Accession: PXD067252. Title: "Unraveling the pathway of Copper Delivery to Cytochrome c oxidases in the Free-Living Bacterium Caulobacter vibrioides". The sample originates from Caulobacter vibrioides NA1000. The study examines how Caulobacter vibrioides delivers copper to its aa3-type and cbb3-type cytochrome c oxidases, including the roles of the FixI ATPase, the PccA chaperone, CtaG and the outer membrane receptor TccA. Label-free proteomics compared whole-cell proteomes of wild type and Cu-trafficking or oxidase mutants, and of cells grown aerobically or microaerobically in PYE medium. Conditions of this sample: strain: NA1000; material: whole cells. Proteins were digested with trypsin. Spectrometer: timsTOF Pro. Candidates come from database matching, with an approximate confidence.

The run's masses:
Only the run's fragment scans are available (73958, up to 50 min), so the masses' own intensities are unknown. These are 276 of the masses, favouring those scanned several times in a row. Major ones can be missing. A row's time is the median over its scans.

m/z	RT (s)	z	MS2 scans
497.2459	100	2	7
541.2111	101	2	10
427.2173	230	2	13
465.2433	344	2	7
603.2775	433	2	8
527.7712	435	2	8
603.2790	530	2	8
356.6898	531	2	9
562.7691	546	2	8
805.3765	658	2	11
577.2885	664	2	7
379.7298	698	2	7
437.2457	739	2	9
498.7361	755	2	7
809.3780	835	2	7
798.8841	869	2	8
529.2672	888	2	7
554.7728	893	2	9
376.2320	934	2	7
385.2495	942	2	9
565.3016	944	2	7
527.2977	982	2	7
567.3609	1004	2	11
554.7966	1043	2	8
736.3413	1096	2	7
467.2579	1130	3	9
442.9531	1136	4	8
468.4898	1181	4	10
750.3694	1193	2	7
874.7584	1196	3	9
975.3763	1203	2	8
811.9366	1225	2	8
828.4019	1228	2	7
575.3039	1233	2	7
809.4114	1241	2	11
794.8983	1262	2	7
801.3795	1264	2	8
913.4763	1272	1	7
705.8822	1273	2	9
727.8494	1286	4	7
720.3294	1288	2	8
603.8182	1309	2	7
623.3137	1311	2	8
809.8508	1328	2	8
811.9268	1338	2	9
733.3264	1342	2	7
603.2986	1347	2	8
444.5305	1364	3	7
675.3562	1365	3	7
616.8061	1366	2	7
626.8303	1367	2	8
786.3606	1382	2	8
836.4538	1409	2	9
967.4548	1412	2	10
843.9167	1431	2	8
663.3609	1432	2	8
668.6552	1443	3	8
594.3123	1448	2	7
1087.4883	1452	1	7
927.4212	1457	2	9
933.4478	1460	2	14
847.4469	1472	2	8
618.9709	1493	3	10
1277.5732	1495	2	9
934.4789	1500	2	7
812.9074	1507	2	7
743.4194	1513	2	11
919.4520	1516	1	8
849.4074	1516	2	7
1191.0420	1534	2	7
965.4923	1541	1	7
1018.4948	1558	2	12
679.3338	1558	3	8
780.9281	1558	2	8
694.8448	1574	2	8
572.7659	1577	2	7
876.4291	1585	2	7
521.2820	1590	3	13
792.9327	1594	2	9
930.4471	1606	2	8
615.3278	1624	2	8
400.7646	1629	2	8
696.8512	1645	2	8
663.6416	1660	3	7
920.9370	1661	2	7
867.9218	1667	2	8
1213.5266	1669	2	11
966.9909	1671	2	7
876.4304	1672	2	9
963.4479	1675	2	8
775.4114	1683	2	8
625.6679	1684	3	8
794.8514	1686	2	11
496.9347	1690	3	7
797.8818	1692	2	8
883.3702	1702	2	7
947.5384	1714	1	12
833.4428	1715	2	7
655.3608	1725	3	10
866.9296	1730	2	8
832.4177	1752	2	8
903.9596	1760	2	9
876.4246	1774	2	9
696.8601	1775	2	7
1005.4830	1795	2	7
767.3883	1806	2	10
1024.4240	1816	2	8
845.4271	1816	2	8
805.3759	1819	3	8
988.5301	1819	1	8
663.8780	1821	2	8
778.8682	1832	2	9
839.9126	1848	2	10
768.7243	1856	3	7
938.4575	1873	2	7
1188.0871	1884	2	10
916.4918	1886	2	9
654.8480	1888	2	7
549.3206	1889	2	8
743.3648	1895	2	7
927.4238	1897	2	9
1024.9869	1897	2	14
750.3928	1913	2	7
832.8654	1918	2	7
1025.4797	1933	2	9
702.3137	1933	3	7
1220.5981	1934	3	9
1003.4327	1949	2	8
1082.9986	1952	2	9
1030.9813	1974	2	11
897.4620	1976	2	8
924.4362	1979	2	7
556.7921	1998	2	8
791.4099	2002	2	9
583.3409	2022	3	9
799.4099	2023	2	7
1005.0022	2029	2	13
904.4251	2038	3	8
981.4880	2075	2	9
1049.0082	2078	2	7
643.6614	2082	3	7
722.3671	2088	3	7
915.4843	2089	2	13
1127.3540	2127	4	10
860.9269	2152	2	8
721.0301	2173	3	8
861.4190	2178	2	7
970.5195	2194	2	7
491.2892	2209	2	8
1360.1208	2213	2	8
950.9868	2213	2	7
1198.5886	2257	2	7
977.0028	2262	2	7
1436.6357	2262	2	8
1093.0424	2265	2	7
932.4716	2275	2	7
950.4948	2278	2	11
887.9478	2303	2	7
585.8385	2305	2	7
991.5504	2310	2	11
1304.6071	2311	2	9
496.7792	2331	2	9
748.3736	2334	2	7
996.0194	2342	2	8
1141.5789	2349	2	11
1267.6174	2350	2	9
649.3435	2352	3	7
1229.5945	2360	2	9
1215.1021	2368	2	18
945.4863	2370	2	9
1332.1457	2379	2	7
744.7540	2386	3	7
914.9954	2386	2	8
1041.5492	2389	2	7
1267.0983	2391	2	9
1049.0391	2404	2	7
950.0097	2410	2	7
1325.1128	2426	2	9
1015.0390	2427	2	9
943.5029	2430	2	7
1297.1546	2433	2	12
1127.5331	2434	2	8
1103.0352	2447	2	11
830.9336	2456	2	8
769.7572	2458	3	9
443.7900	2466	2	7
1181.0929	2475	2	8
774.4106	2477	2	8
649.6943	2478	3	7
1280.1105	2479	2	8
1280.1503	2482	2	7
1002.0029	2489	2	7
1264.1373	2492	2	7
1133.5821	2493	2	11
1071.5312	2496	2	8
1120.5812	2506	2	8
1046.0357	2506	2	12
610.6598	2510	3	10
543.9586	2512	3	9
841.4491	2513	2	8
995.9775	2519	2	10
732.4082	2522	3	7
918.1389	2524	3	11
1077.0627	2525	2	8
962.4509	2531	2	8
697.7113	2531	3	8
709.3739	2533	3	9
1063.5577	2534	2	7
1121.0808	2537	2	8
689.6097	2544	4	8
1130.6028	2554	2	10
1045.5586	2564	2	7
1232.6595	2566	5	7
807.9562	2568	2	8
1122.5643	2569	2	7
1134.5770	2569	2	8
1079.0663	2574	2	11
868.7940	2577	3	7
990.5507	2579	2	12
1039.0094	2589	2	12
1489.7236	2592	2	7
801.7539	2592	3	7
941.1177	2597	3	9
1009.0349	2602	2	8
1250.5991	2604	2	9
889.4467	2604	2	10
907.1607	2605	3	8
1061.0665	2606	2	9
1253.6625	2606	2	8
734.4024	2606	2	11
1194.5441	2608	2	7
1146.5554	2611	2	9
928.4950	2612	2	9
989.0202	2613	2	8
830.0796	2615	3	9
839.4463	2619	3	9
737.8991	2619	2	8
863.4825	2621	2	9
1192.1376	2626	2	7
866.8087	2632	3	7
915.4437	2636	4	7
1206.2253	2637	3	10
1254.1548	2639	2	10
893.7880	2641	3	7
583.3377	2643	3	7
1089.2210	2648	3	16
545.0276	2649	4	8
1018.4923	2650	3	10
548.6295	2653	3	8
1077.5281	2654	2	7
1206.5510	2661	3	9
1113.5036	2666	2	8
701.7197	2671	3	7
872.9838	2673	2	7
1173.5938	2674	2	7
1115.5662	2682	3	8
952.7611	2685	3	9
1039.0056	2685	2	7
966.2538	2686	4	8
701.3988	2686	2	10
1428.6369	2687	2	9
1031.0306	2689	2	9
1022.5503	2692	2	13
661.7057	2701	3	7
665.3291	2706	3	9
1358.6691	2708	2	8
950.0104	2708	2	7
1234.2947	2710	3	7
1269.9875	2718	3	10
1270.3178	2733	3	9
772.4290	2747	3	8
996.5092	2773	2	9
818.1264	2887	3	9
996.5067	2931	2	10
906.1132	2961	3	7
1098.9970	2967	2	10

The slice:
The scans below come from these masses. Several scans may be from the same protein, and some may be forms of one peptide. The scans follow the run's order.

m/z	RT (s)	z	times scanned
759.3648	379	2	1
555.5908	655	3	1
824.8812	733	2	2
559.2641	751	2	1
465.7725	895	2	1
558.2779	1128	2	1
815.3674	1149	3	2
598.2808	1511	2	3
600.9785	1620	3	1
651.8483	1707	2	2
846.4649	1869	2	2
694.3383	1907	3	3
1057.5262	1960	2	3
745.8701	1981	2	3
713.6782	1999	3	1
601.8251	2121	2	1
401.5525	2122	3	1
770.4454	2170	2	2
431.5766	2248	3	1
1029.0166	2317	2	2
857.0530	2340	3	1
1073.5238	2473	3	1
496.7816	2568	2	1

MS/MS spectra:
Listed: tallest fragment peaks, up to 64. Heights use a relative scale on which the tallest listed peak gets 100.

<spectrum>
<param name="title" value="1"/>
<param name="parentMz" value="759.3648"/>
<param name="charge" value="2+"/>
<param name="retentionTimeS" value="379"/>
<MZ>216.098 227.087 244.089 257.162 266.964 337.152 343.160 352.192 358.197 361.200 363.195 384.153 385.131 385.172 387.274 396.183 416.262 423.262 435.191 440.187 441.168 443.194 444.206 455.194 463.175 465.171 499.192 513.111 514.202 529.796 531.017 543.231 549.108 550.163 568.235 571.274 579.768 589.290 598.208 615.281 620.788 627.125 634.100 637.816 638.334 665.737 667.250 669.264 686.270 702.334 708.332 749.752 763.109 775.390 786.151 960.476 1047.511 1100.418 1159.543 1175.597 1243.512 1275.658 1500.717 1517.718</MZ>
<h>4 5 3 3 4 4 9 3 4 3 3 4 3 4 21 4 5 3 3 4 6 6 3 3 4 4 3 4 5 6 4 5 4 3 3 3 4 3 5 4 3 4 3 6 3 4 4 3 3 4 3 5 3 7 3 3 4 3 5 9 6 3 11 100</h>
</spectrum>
Sequence: NEVQSGQNGEEAKK
ID confidence: very likely, 90%
Peaks accounted for: a2 216.098; b2 244.089; b3 343.160; y11-NH3 2+ 579.768; b6 615.281; y12 2+ 637.816; y13 2+ 702.334; y7 775.390; y9 960.476; y10 1047.511; b12 1243.512; precursor 1517.718

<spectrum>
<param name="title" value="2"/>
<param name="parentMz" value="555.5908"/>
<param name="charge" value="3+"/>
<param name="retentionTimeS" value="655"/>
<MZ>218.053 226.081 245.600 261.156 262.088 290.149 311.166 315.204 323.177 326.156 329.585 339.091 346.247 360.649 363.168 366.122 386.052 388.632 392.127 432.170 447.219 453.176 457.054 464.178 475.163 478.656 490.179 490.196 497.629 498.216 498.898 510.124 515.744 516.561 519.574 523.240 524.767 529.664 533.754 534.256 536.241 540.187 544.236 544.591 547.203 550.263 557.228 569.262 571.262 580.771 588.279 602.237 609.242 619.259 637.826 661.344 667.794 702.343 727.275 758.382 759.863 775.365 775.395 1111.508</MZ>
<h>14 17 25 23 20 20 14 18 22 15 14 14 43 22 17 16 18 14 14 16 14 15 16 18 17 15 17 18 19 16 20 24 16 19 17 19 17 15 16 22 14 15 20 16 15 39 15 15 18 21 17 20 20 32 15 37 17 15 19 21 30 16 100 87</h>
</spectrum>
Against scan 1, the neutral mass is about 147.04 Da heavier. The peaks in common include scan 1's y7, y12 2+ and y13 2+. Moved by the same mass: scan 1's b3 to 490.196 (b4 here).
Sequence: M[+15.9949]NEVQSGQNGEEAKK
ID confidence: very likely, 90%
Peaks accounted for: b2 262.088; y3 346.247; b4 490.196; y10-NH3 2+ 515.744; precursor-CH4SO 3+ 534.256; y11 2+ 588.279; y12 2+ 637.826; y6 661.344; y13 2+ 702.343; y7-NH3 758.382; y7 775.395

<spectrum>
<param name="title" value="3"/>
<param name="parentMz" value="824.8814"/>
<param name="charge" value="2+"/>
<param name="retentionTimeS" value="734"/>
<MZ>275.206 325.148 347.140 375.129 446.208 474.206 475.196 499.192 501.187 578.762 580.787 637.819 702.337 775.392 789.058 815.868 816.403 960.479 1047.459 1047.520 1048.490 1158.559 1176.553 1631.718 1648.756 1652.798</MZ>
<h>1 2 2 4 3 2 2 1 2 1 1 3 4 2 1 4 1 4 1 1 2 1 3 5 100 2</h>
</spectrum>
Relative to scan 2, the neutral mass is about 16.00 Da lighter. Recurring here: that scan's y7, y12 2+ and y13 2+. Shifted by that mass: scan 2's b4 to 474.206.
Sequence: MNEVQSGQNGEEAKK
ID confidence: near certain, 99%
Peaks accounted for: y2 275.206; a3 347.140; b3 375.129; a4 446.208; b4 474.206; y12 2+ 637.819; y13 2+ 702.337; y7 775.392; precursor-H2O 2+ 815.868; y9 960.479; y10 1047.520; y11-NH3 1158.559; precursor 1648.756

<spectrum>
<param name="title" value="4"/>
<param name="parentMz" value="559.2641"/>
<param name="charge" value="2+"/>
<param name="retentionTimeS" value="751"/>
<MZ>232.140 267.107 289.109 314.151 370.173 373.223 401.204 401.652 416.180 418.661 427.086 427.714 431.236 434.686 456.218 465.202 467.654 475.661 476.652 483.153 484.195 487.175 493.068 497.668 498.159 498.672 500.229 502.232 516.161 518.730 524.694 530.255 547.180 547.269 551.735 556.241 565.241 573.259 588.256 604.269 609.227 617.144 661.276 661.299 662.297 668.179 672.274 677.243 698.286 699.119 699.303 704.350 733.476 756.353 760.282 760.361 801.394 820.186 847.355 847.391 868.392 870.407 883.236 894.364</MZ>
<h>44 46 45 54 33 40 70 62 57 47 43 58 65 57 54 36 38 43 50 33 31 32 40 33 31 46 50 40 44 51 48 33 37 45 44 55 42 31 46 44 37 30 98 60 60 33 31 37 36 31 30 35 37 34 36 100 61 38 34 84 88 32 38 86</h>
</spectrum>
Sequence: AAQSVGEAGDGR
ID confidence: very likely, 90%
Peaks accounted for: y2 232.140; y6 604.269; y8 760.361; y9 847.391

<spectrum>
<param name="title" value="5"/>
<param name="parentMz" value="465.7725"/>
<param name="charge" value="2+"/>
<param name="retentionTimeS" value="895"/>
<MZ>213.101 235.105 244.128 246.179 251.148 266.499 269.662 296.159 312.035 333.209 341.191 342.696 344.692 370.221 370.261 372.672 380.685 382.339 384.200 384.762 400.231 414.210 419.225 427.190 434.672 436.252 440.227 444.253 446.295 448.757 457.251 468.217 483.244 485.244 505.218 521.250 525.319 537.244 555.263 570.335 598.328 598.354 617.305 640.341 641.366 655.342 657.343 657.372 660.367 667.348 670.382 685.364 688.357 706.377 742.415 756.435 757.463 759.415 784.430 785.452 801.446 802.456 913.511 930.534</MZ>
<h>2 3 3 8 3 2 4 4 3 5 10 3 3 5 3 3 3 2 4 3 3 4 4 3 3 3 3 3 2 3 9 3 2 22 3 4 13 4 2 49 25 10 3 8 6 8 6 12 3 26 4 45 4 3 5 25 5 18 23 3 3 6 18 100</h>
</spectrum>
Sequence: REAGAISVK
ID confidence: near certain, 99%
Peaks accounted for: y2 246.179; y3 333.209; b8-NH3 2+ 384.200; b4 414.210; y4 446.295; precursor-NH3 2+ 457.251; b5-NH3 468.217; b5 485.244; a6 570.335; b6 598.328; b7-H2O 667.348; b7 685.364; y8-H2O 756.435; b8 784.430; precursor 930.534

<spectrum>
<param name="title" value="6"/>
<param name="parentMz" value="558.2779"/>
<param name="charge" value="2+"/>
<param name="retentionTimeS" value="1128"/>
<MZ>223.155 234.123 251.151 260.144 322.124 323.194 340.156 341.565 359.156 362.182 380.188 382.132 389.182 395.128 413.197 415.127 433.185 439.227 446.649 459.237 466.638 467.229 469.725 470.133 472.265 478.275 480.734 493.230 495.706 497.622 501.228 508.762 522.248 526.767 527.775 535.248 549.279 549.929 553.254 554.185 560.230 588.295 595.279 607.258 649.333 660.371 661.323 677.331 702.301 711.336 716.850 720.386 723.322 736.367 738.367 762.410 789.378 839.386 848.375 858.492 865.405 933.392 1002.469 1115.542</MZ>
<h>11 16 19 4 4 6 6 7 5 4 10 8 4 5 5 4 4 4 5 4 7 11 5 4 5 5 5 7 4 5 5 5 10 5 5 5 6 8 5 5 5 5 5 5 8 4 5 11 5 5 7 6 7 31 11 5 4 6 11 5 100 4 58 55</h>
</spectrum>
Sequence: LHESPTFER
ID confidence: near certain, 98%
Peaks accounted for: a2 223.155; b2 251.151; b3-H2O 362.182; b3 380.188; b4 467.229; y8-NH3 2+ 493.230; y4-NH3 535.248; precursor-H2O 2+ 549.279; y5 649.333; y6 736.367; y7-NH3 848.375; y7 865.405; y8 1002.469

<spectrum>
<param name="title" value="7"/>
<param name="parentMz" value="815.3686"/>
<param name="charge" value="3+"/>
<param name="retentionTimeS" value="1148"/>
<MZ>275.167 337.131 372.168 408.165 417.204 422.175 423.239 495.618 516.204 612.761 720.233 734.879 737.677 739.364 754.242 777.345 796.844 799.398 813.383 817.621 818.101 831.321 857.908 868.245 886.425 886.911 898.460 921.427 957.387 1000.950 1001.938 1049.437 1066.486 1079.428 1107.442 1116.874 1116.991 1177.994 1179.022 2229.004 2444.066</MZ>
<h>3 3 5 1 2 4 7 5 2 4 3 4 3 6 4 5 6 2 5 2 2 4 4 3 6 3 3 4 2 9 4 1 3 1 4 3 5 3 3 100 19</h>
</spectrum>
Sequence: TNPMC[+57.0215]AGSGTGHQGQDIRPATC[+57.0215]K
ID confidence: toss-up, 60%
Peaks accounted for: y7 2+ 423.239; y15 2+ 813.383; y19 2+ 1000.950; y20 2+ 1066.486; y21 2229.004

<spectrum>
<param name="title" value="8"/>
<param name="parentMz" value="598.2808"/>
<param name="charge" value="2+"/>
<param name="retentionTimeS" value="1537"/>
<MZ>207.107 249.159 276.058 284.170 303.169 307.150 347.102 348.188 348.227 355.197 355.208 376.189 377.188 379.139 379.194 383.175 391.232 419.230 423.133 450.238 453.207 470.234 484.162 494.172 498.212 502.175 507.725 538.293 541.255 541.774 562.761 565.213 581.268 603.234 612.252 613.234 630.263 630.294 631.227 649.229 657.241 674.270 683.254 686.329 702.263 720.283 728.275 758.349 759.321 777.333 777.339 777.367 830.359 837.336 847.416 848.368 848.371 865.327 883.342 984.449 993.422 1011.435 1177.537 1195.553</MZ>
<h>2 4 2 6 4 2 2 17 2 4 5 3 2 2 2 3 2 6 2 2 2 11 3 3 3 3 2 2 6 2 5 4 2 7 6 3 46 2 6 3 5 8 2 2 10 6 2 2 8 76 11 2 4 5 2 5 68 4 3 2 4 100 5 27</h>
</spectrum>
Sequence: ALYAFC[+57.0215]DAHK
ID confidence: near certain, 99%
Peaks accounted for: y2 284.170; int C[+57.0215]DA 347.102; b3 348.188; y3 355.208; int AFC[+57.0215] 379.139; a4 391.232; b4 419.230; int FC[+57.0215]D 423.133; y4-NH3 453.207; y4 470.234; int C[+57.0215]DAH 484.162; int AFC[+57.0215]D 494.172; y9 2+ 562.761; y5-H2O 612.252; y5-NH3 613.234; y5 630.263; y6-H2O 759.321; y6 777.333; y7-H2O 830.359; y7 848.371; y8-H2O 993.422; y8 1011.435; precursor 1195.553

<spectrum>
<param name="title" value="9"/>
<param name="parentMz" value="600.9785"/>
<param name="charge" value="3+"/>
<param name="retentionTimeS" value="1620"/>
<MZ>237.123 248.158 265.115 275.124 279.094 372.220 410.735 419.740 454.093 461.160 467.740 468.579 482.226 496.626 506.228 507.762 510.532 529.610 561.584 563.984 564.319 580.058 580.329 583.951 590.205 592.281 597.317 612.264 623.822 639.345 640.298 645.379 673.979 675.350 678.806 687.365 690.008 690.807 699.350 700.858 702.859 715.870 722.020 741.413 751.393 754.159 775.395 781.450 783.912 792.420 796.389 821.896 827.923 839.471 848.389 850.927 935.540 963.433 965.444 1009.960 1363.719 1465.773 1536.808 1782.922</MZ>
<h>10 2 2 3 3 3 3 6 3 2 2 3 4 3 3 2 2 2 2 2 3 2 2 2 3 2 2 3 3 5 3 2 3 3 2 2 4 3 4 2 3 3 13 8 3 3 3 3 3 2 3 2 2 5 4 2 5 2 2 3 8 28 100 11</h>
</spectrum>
Sequence: TYATSGREPPPELLNR
ID confidence: very likely, 90%
Peaks accounted for: a2 237.123; b2 265.115; y7-H2O 2+ 410.735; y7 2+ 419.740; b9 2+ 482.226; b5-H2O 506.228; y11 2+ 639.345; y6 741.413; b8-H2O 848.389; y8 935.540; b9 963.433; y13 1465.773; y14 1536.808

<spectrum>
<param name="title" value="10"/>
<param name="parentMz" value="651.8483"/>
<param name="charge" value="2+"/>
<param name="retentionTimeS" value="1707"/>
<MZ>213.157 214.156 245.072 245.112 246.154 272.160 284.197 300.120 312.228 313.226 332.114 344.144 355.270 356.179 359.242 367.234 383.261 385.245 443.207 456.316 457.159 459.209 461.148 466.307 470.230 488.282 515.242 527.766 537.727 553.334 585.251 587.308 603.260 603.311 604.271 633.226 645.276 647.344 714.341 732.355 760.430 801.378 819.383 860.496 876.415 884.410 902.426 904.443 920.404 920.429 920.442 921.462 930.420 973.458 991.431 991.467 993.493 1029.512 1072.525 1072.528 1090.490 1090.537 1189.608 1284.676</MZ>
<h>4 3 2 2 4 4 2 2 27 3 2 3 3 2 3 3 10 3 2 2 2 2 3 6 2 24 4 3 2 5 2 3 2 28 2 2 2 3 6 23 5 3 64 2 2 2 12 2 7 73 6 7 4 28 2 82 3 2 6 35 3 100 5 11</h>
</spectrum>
Sequence: LVVATSEDEIAR
ID confidence: near certain, 99%
Peaks accounted for: b2 213.157; y2 246.154; int VAT 272.160; b3 312.228; a4 355.270; y3 359.242; b4 383.261; int SEDE 461.148; b5-H2O 466.307; y4 488.282; b6-H2O 553.334; y5 603.311; y6-H2O 714.341; y6 732.355; y7-H2O 801.378; y7 819.383; y8-H2O 902.426; y8 920.429; y9-H2O 973.458; y9 991.467; y10-H2O 1072.528; y10 1090.537; y11 1189.608

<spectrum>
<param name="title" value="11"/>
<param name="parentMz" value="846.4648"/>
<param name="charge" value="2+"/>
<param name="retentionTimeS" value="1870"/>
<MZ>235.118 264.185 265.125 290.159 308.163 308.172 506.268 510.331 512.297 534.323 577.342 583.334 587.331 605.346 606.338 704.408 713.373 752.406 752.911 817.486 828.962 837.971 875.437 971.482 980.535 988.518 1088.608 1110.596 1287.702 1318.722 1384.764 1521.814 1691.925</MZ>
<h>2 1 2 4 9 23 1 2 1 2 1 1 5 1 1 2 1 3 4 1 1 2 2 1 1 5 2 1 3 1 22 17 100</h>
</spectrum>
Sequence: AVHPTVVLYEAHSIR
ID confidence: near certain, 99%
Peaks accounted for: int HP 235.118; b3-H2O 290.159; b3 308.172; b5 506.268; int PTVVL 510.331; y4 512.297; a6 577.342; y5 583.334; b6-H2O 587.331; b6 605.346; b7 704.408; y13-H2O 2+ 752.406; y13-NH3 2+ 752.911; b8 817.486; y7 875.437; y8-NH3 971.482; y8 988.518; y11 1287.702; y12 1384.764; y13 1521.814; precursor 1691.925

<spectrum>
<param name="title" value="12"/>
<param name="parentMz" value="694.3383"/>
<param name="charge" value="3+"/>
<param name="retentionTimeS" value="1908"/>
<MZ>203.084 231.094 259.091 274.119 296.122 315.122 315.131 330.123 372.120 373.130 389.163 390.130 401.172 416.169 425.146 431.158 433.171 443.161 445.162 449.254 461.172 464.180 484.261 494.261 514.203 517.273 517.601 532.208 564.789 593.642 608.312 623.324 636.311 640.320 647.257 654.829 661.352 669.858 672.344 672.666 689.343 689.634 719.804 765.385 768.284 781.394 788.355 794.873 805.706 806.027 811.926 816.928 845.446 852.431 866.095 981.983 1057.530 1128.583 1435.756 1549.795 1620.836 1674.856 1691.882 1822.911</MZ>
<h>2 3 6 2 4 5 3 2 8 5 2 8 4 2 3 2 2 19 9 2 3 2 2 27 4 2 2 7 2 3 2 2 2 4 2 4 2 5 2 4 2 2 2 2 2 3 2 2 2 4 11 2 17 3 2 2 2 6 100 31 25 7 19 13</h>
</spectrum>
Sequence: EEMAANPPLVTYRDPSYK
ID confidence: near certain, 99%
Peaks accounted for: int MA 203.084; a2 231.094; b2 259.091; int MAA 274.119; b3-H2O 372.120; b3 390.130; a4 433.171; b4-H2O 443.161; b4 461.172; y4 494.261; b5-H2O 514.203; b5 532.208; y9 2+ 564.789; y16 3+ 608.312; y11-NH3 2+ 661.352; y11 2+ 669.858; y6 765.385; y9 1128.583; y12 1435.756; y13 1549.795; y14 1620.836; y15-NH3 1674.856; y15 1691.882; y16 1822.911

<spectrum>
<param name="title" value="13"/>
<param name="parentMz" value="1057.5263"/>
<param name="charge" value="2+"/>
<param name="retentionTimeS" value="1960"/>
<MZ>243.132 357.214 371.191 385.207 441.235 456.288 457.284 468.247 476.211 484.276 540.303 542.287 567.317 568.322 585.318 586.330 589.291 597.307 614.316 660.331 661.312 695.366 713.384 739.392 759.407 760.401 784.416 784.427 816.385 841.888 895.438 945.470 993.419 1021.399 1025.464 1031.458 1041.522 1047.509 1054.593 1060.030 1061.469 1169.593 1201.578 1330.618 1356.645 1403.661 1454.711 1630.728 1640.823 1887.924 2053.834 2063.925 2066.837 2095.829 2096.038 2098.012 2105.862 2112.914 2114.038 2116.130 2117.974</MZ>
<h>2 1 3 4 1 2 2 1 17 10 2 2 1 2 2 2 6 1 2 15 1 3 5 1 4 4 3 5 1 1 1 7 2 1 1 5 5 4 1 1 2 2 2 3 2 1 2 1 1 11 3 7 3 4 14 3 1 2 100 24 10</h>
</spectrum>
Sequence: not identified
Some peaks fit a peptide that may have been co-isolated: LEAAVTQAEQQGEVALNDAR/2 at m/z 1057.03, with b2 243.132; b4 385.207; b5 484.276; b7 713.384; b8 784.416; b10 1041.522; b14 1454.711

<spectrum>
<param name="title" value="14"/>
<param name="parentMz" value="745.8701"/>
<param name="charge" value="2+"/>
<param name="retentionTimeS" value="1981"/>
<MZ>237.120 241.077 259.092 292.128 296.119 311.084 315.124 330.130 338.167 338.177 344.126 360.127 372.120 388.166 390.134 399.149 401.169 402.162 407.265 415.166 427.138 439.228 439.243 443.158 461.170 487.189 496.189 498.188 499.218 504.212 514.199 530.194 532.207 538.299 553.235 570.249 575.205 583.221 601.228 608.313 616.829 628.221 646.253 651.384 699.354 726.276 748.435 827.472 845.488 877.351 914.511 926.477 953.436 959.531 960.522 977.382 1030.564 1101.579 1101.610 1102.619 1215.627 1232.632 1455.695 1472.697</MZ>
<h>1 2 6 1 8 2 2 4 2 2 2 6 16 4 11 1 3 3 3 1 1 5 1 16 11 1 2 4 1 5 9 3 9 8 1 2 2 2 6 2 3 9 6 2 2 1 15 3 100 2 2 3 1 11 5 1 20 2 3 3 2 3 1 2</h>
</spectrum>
Relative to scan 12, this peptide measures about 590.27 Da lighter. Recurring here: that scan's b2, b3, b4 and b5. Shifted by that mass: that scan's y12 to 845.488 (y7 here), y13 to 959.531 (y8 here), y14 to 1030.564 (y9 here), y15 to 1101.610 (y10 here), y16 to 1232.632 (y11 here).
Sequence: EEMAANPPLVTYR
ID confidence: near certain, 99%
Peaks accounted for: b2-H2O 241.077; b2 259.092; y2 338.177; b3-H2O 372.120; int MAAN 388.166; b3 390.134; int PPLV 407.265; y3 439.228; b4-H2O 443.158; b4 461.170; a5 504.212; b5-H2O 514.199; b5 532.207; y4 538.299; y11-NH3 2+ 608.313; y11 2+ 616.829; b6 646.253; y5 651.384; b7-NH3 726.276; y6 748.435; y7-H2O 827.472; y7 845.488; b9 953.436; y8 959.531; y9 1030.564; y10 1101.610; y10 M+1 1102.619; y11-NH3 1215.627; y11 1232.632

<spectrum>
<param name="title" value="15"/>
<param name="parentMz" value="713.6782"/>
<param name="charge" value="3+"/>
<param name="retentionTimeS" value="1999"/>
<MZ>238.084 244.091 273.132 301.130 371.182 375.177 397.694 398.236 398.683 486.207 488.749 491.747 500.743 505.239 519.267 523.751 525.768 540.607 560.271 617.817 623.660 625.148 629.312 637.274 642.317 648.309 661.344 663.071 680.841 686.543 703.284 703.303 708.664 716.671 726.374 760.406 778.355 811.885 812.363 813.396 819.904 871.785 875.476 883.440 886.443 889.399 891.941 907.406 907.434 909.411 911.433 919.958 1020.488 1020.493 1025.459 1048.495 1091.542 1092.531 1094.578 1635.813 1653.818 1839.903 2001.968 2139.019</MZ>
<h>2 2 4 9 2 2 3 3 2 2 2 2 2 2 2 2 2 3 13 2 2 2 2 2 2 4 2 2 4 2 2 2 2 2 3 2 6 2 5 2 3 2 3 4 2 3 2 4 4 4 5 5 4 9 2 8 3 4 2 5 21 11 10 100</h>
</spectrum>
Sequence: HYGQPATGVHAIQMELAC[+57.0215]R
ID confidence: near certain, 99%
Peaks accounted for: a2 273.132; b2 301.130; b4 486.207; y4 519.267; b11 2+ 560.271; b6-NH3 637.274; y5 648.309; b13 2+ 680.841; b8 812.363; a9 883.440; y7-H2O 889.399; y7 907.406; b9 911.433; y17 2+ 919.958; y8 1020.493; b10 1048.495; y9 1091.542; y15-H2O 1635.813; y15 1653.818; y18 2001.968; precursor 2139.019

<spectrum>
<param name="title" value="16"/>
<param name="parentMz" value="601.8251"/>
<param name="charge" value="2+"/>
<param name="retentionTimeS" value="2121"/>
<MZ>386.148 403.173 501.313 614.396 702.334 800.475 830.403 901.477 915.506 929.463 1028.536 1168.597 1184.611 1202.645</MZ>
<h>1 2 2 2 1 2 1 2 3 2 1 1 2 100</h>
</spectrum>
Sequence: MRDWLQVVR
ID confidence: very likely, 90%
Peaks accounted for: b3-NH3 386.148; b3 403.173; y4 501.313; y5 614.396; b5 702.334; y6 800.475; b6 830.403; y7 915.506; b7 929.463; b8 1028.536; precursor 1202.645

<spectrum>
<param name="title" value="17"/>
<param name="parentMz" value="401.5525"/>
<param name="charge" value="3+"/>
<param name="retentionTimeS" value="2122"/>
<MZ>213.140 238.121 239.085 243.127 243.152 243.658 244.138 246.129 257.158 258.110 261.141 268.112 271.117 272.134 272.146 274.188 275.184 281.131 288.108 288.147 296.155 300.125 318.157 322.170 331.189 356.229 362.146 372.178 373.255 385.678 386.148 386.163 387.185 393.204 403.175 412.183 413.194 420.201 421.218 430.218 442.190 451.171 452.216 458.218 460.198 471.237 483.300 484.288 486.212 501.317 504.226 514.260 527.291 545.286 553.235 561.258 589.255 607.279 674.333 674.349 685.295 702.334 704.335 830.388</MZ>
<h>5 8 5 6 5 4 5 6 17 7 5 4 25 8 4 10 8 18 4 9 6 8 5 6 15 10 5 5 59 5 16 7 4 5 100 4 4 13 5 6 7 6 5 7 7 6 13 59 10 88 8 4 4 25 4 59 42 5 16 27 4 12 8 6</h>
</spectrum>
The same neutral mass as scan 16, in a different charge state and at about the same time. The peaks in common include that scan's b3, b5, b6 and y4.
Sequence: MRDWLQVVR
ID confidence: near certain, 99%
Peaks accounted for: int RD-CO 244.138; y2-NH3 257.158; b2-NH3 271.117; int RD 272.134; y2 274.188; b2 288.147; y3-NH3 356.229; y3 373.255; b3-NH3 386.148; b3 403.175; y4-H2O 483.300; y4-NH3 484.288; y4 501.317; y8-H2O 2+ 527.291; a4 561.258; b4 589.255; b5 702.334; b6 830.388

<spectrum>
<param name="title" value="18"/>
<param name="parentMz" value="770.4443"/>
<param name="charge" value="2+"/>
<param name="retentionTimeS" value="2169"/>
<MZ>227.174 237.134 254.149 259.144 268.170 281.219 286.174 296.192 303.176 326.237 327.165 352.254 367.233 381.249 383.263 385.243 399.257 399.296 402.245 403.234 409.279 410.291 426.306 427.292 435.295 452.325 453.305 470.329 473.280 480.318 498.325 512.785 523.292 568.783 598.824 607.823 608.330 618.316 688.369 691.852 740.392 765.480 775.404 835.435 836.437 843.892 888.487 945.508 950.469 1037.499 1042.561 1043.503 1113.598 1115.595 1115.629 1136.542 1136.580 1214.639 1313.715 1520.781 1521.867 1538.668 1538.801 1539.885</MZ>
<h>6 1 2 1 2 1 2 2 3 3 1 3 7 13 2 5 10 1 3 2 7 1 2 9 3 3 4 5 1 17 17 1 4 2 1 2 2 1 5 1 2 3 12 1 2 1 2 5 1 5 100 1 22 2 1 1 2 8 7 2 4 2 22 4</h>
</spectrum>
Sequence: LLVTAPGLSSQAVAGR
ID confidence: near certain, 99%
Peaks accounted for: b2 227.174; y3 303.176; b3 326.237; int TAPG 327.165; int LVTA 385.243; a4 399.296; y4 402.245; b4-H2O 409.279; b4 427.292; a5 470.329; y5 473.280; b5-H2O 480.318; b5 498.325; y11-H2O 2+ 512.785; y13-H2O 2+ 598.824; y13 2+ 607.823; y13 2+ M+1 608.330; y7 688.369; b8 765.480; y8 775.404; y9 888.487; y10 945.508; y11 1042.561; y12 1113.598; y13 1214.639; y14 1313.715; precursor 1539.885

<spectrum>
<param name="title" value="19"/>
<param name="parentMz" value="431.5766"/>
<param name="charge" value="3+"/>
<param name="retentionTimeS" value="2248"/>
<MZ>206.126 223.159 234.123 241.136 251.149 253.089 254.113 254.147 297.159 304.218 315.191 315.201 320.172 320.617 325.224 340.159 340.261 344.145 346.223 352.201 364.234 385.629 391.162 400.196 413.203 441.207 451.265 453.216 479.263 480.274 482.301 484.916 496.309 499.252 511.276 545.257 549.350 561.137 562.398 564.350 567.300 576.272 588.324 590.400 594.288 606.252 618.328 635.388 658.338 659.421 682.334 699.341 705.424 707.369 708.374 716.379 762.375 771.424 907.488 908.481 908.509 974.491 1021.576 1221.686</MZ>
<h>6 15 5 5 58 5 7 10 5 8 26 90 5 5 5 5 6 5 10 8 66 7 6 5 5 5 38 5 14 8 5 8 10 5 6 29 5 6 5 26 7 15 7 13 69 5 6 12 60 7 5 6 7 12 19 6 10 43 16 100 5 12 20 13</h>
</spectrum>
Sequence: ASILHLLDDPAK
ID confidence: near certain, 99%
Peaks accounted for: b3-H2O 254.147; y3 315.201; int LDD 344.145; int ILH 364.234; y4-NH3 413.203; int SILH 451.265; int HLLD 479.263; y5 545.257; b6 635.388; y6 658.338; y7 771.424; y8 908.481; y9 1021.576; y11 1221.686

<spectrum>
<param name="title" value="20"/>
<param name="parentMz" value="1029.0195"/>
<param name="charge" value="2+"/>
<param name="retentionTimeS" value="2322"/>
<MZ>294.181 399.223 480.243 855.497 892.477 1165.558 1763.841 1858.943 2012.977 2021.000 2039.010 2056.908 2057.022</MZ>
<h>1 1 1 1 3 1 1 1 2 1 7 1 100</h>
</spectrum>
Sequence: PTTVFTSMDGKPTTLADFK
ID confidence: very likely, 90%
Peaks accounted for: y2 294.181; b4 399.223; y4 480.243; y8 892.477; b11 1165.558; b17 1763.841; y17 1858.943; precursor 2057.022

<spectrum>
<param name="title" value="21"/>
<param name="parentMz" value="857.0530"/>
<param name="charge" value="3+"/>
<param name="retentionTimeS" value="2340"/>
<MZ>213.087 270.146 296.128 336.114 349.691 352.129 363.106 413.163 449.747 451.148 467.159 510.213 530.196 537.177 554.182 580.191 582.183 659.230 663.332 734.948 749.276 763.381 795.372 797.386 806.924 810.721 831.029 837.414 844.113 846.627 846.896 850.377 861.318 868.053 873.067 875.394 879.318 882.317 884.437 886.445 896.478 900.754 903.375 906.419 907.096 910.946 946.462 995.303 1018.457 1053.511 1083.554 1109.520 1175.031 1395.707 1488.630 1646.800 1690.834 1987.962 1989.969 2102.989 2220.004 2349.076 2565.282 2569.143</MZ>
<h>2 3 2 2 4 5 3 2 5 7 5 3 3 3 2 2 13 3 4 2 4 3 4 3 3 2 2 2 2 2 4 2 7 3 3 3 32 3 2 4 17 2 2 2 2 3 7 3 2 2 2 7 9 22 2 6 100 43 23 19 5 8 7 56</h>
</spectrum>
Sequence: GYMDDPAEPPTPDTWPTPFHAAR
ID confidence: very likely, 90%
Peaks accounted for: int DP 213.087; y6 2+ 349.691; b3 352.129; b4 467.159; b5 582.183; y14 2+ 797.386; y15-NH3 2+ 837.414; b8-H2O 861.318; b8 879.318; y8 896.478; y20 2+ 1109.520; y21 2+ 1175.031; y12 1395.707; y15 1690.834; y18 1987.962; y19 2102.989; y21 2349.076; precursor 2569.143

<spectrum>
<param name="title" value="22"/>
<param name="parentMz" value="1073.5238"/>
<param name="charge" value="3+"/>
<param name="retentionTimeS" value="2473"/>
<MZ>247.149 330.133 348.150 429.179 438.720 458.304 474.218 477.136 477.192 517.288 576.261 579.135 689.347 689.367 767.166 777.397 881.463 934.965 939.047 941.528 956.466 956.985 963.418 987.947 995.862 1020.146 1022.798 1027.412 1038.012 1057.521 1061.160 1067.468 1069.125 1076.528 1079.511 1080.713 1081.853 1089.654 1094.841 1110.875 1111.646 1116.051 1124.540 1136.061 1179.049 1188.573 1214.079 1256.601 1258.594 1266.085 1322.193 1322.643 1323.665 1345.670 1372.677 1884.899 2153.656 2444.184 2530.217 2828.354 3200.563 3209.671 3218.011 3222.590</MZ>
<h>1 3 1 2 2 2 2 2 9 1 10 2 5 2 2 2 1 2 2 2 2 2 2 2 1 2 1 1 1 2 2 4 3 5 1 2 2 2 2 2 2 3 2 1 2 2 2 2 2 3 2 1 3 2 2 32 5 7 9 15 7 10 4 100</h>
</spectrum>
Sequence: [+42.0106]-SEAFVLSPDFNPAETSSGVRPLATADRGER
ID confidence: toss-up, 60%
Peaks accounted for: b3 330.133; b4 477.192; y4 517.288; b5 576.261; b6 689.347; y15-H2O 2+ 777.397; b21 2+ 1116.051; y24-H2O 2+ 1256.601; b24 2+ 1258.594; y24 2530.217

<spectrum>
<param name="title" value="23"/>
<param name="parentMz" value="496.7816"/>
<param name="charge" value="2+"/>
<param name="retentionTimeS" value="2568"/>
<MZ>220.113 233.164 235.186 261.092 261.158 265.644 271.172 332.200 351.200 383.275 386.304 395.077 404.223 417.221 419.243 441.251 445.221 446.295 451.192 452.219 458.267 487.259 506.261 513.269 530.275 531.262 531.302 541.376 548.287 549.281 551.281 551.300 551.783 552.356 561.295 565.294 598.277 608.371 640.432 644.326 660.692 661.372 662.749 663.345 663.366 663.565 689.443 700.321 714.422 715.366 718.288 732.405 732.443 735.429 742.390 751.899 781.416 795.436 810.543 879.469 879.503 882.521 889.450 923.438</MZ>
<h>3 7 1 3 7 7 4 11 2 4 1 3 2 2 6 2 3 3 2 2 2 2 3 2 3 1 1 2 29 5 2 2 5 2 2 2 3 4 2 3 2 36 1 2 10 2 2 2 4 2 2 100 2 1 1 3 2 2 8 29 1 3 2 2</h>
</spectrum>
Sequence: LFALEMLR
ID confidence: near certain, 99%
Peaks accounted for: a2 233.164; int EM 261.092; b2 261.158; y4-H2O 2+ 265.644; y2-NH3 271.172; b3 332.200; y3 419.243; int LEML 487.259; y4-H2O 530.275; y4-NH3 531.262; y4 548.287; y5 661.372; y6 732.405; y7 879.469

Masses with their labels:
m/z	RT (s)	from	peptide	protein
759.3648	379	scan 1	NEVQSGQNGEEAKK	Thiol:disulfide interchange protein tlpA (A0A0H3CAB2)
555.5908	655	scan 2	M[+15.9949]NEVQSGQNGEEAKK	Thiol:disulfide interchange protein tlpA (A0A0H3CAB2)
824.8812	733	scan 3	MNEVQSGQNGEEAKK	Thiol:disulfide interchange protein tlpA (A0A0H3CAB2)
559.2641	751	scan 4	AAQSVGEAGDGR	TetR-family transcriptional regulator (A0A0H3CAY2)
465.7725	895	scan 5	REAGAISVK	Ferrous iron transport protein A (A0A0H3C4I3)
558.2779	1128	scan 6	LHESPTFER	Transporter, major facilitator superfamily (A0A0H3C6B2)
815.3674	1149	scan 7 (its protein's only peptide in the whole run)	TNPMC[+57.0215]AGSGTGHQGQDIRPATC[+57.0215]K (uncertain)	ldpC, if the peptide is right (rests on one peptide)
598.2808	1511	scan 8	ALYAFC[+57.0215]DAHK	Aminobutyraldehyde dehydrogenase (A0A0H3CB81)
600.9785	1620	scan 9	TYATSGREPPPELLNR	Uncharacterized protein (A0A0H3C8N0)
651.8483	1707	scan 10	LVVATSEDEIAR	Aminobutyraldehyde dehydrogenase (A0A0H3CB81)
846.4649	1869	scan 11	AVHPTVVLYEAHSIR	N-formylglutamate deformylase (A0A0H3C694)
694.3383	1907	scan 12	EEMAANPPLVTYRDPSYK	Thiol:disulfide interchange protein tlpA (A0A0H3CAB2)
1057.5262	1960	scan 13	no label	-
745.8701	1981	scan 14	EEMAANPPLVTYR	Thiol:disulfide interchange protein tlpA (A0A0H3CAB2)
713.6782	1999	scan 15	HYGQPATGVHAIQMELAC[+57.0215]R	N-formylglutamate deformylase (A0A0H3C694)
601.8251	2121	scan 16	MRDWLQVVR	N-formylglutamate deformylase (A0A0H3C694)
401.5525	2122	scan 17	MRDWLQVVR	N-formylglutamate deformylase (A0A0H3C694)
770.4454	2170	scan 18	LLVTAPGLSSQAVAGR	Aminobutyraldehyde dehydrogenase (A0A0H3CB81)
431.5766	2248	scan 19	ASILHLLDDPAK	Guanine deaminase (A0A0H3CCV3)
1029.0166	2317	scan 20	PTTVFTSMDGKPTTLADFK	Thiol:disulfide interchange protein tlpA (A0A0H3CAB2)
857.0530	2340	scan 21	GYMDDPAEPPTPDTWPTPFHAAR	N-formylglutamate deformylase (A0A0H3C694)
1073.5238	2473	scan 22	[+42.0106]-SEAFVLSPDFNPAETSSGVRPLATADRGER (uncertain)	Ferrous iron transport protein A (A0A0H3C4I3), if the peptide is right
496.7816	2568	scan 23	LFALEMLR	TetR-family transcriptional regulator (A0A0H3CAY2)

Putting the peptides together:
- Scans 1, 2, 3, 12, 14 and 20: 5 peptides of Thiol:disulfide interchange protein tlpA (CCNA_02293, A0A0H3CAB2). These scans cover residues 1-15, 72-90 and 143-160 of its 210 residues.
- Scans 4 and 23: 2 peptides of TetR-family transcriptional regulator (CCNA_02884, A0A0H3CAY2). These scans cover residues 33-44 and 157-164 of its 255 residues.
- Scans 8, 10 and 18: 3 peptides of Aminobutyraldehyde dehydrogenase (CCNA_03278, A0A0H3CB81). These scans cover residues 74-83, 92-103 and 201-216 of its 372 residues.
- Scans 11, 15, 16, 17 and 21: 4 peptides of N-formylglutamate deformylase (CCNA_01009, A0A0H3C694). These scans cover residues 1-9, 137-151 and 208-249 of its 271 residues.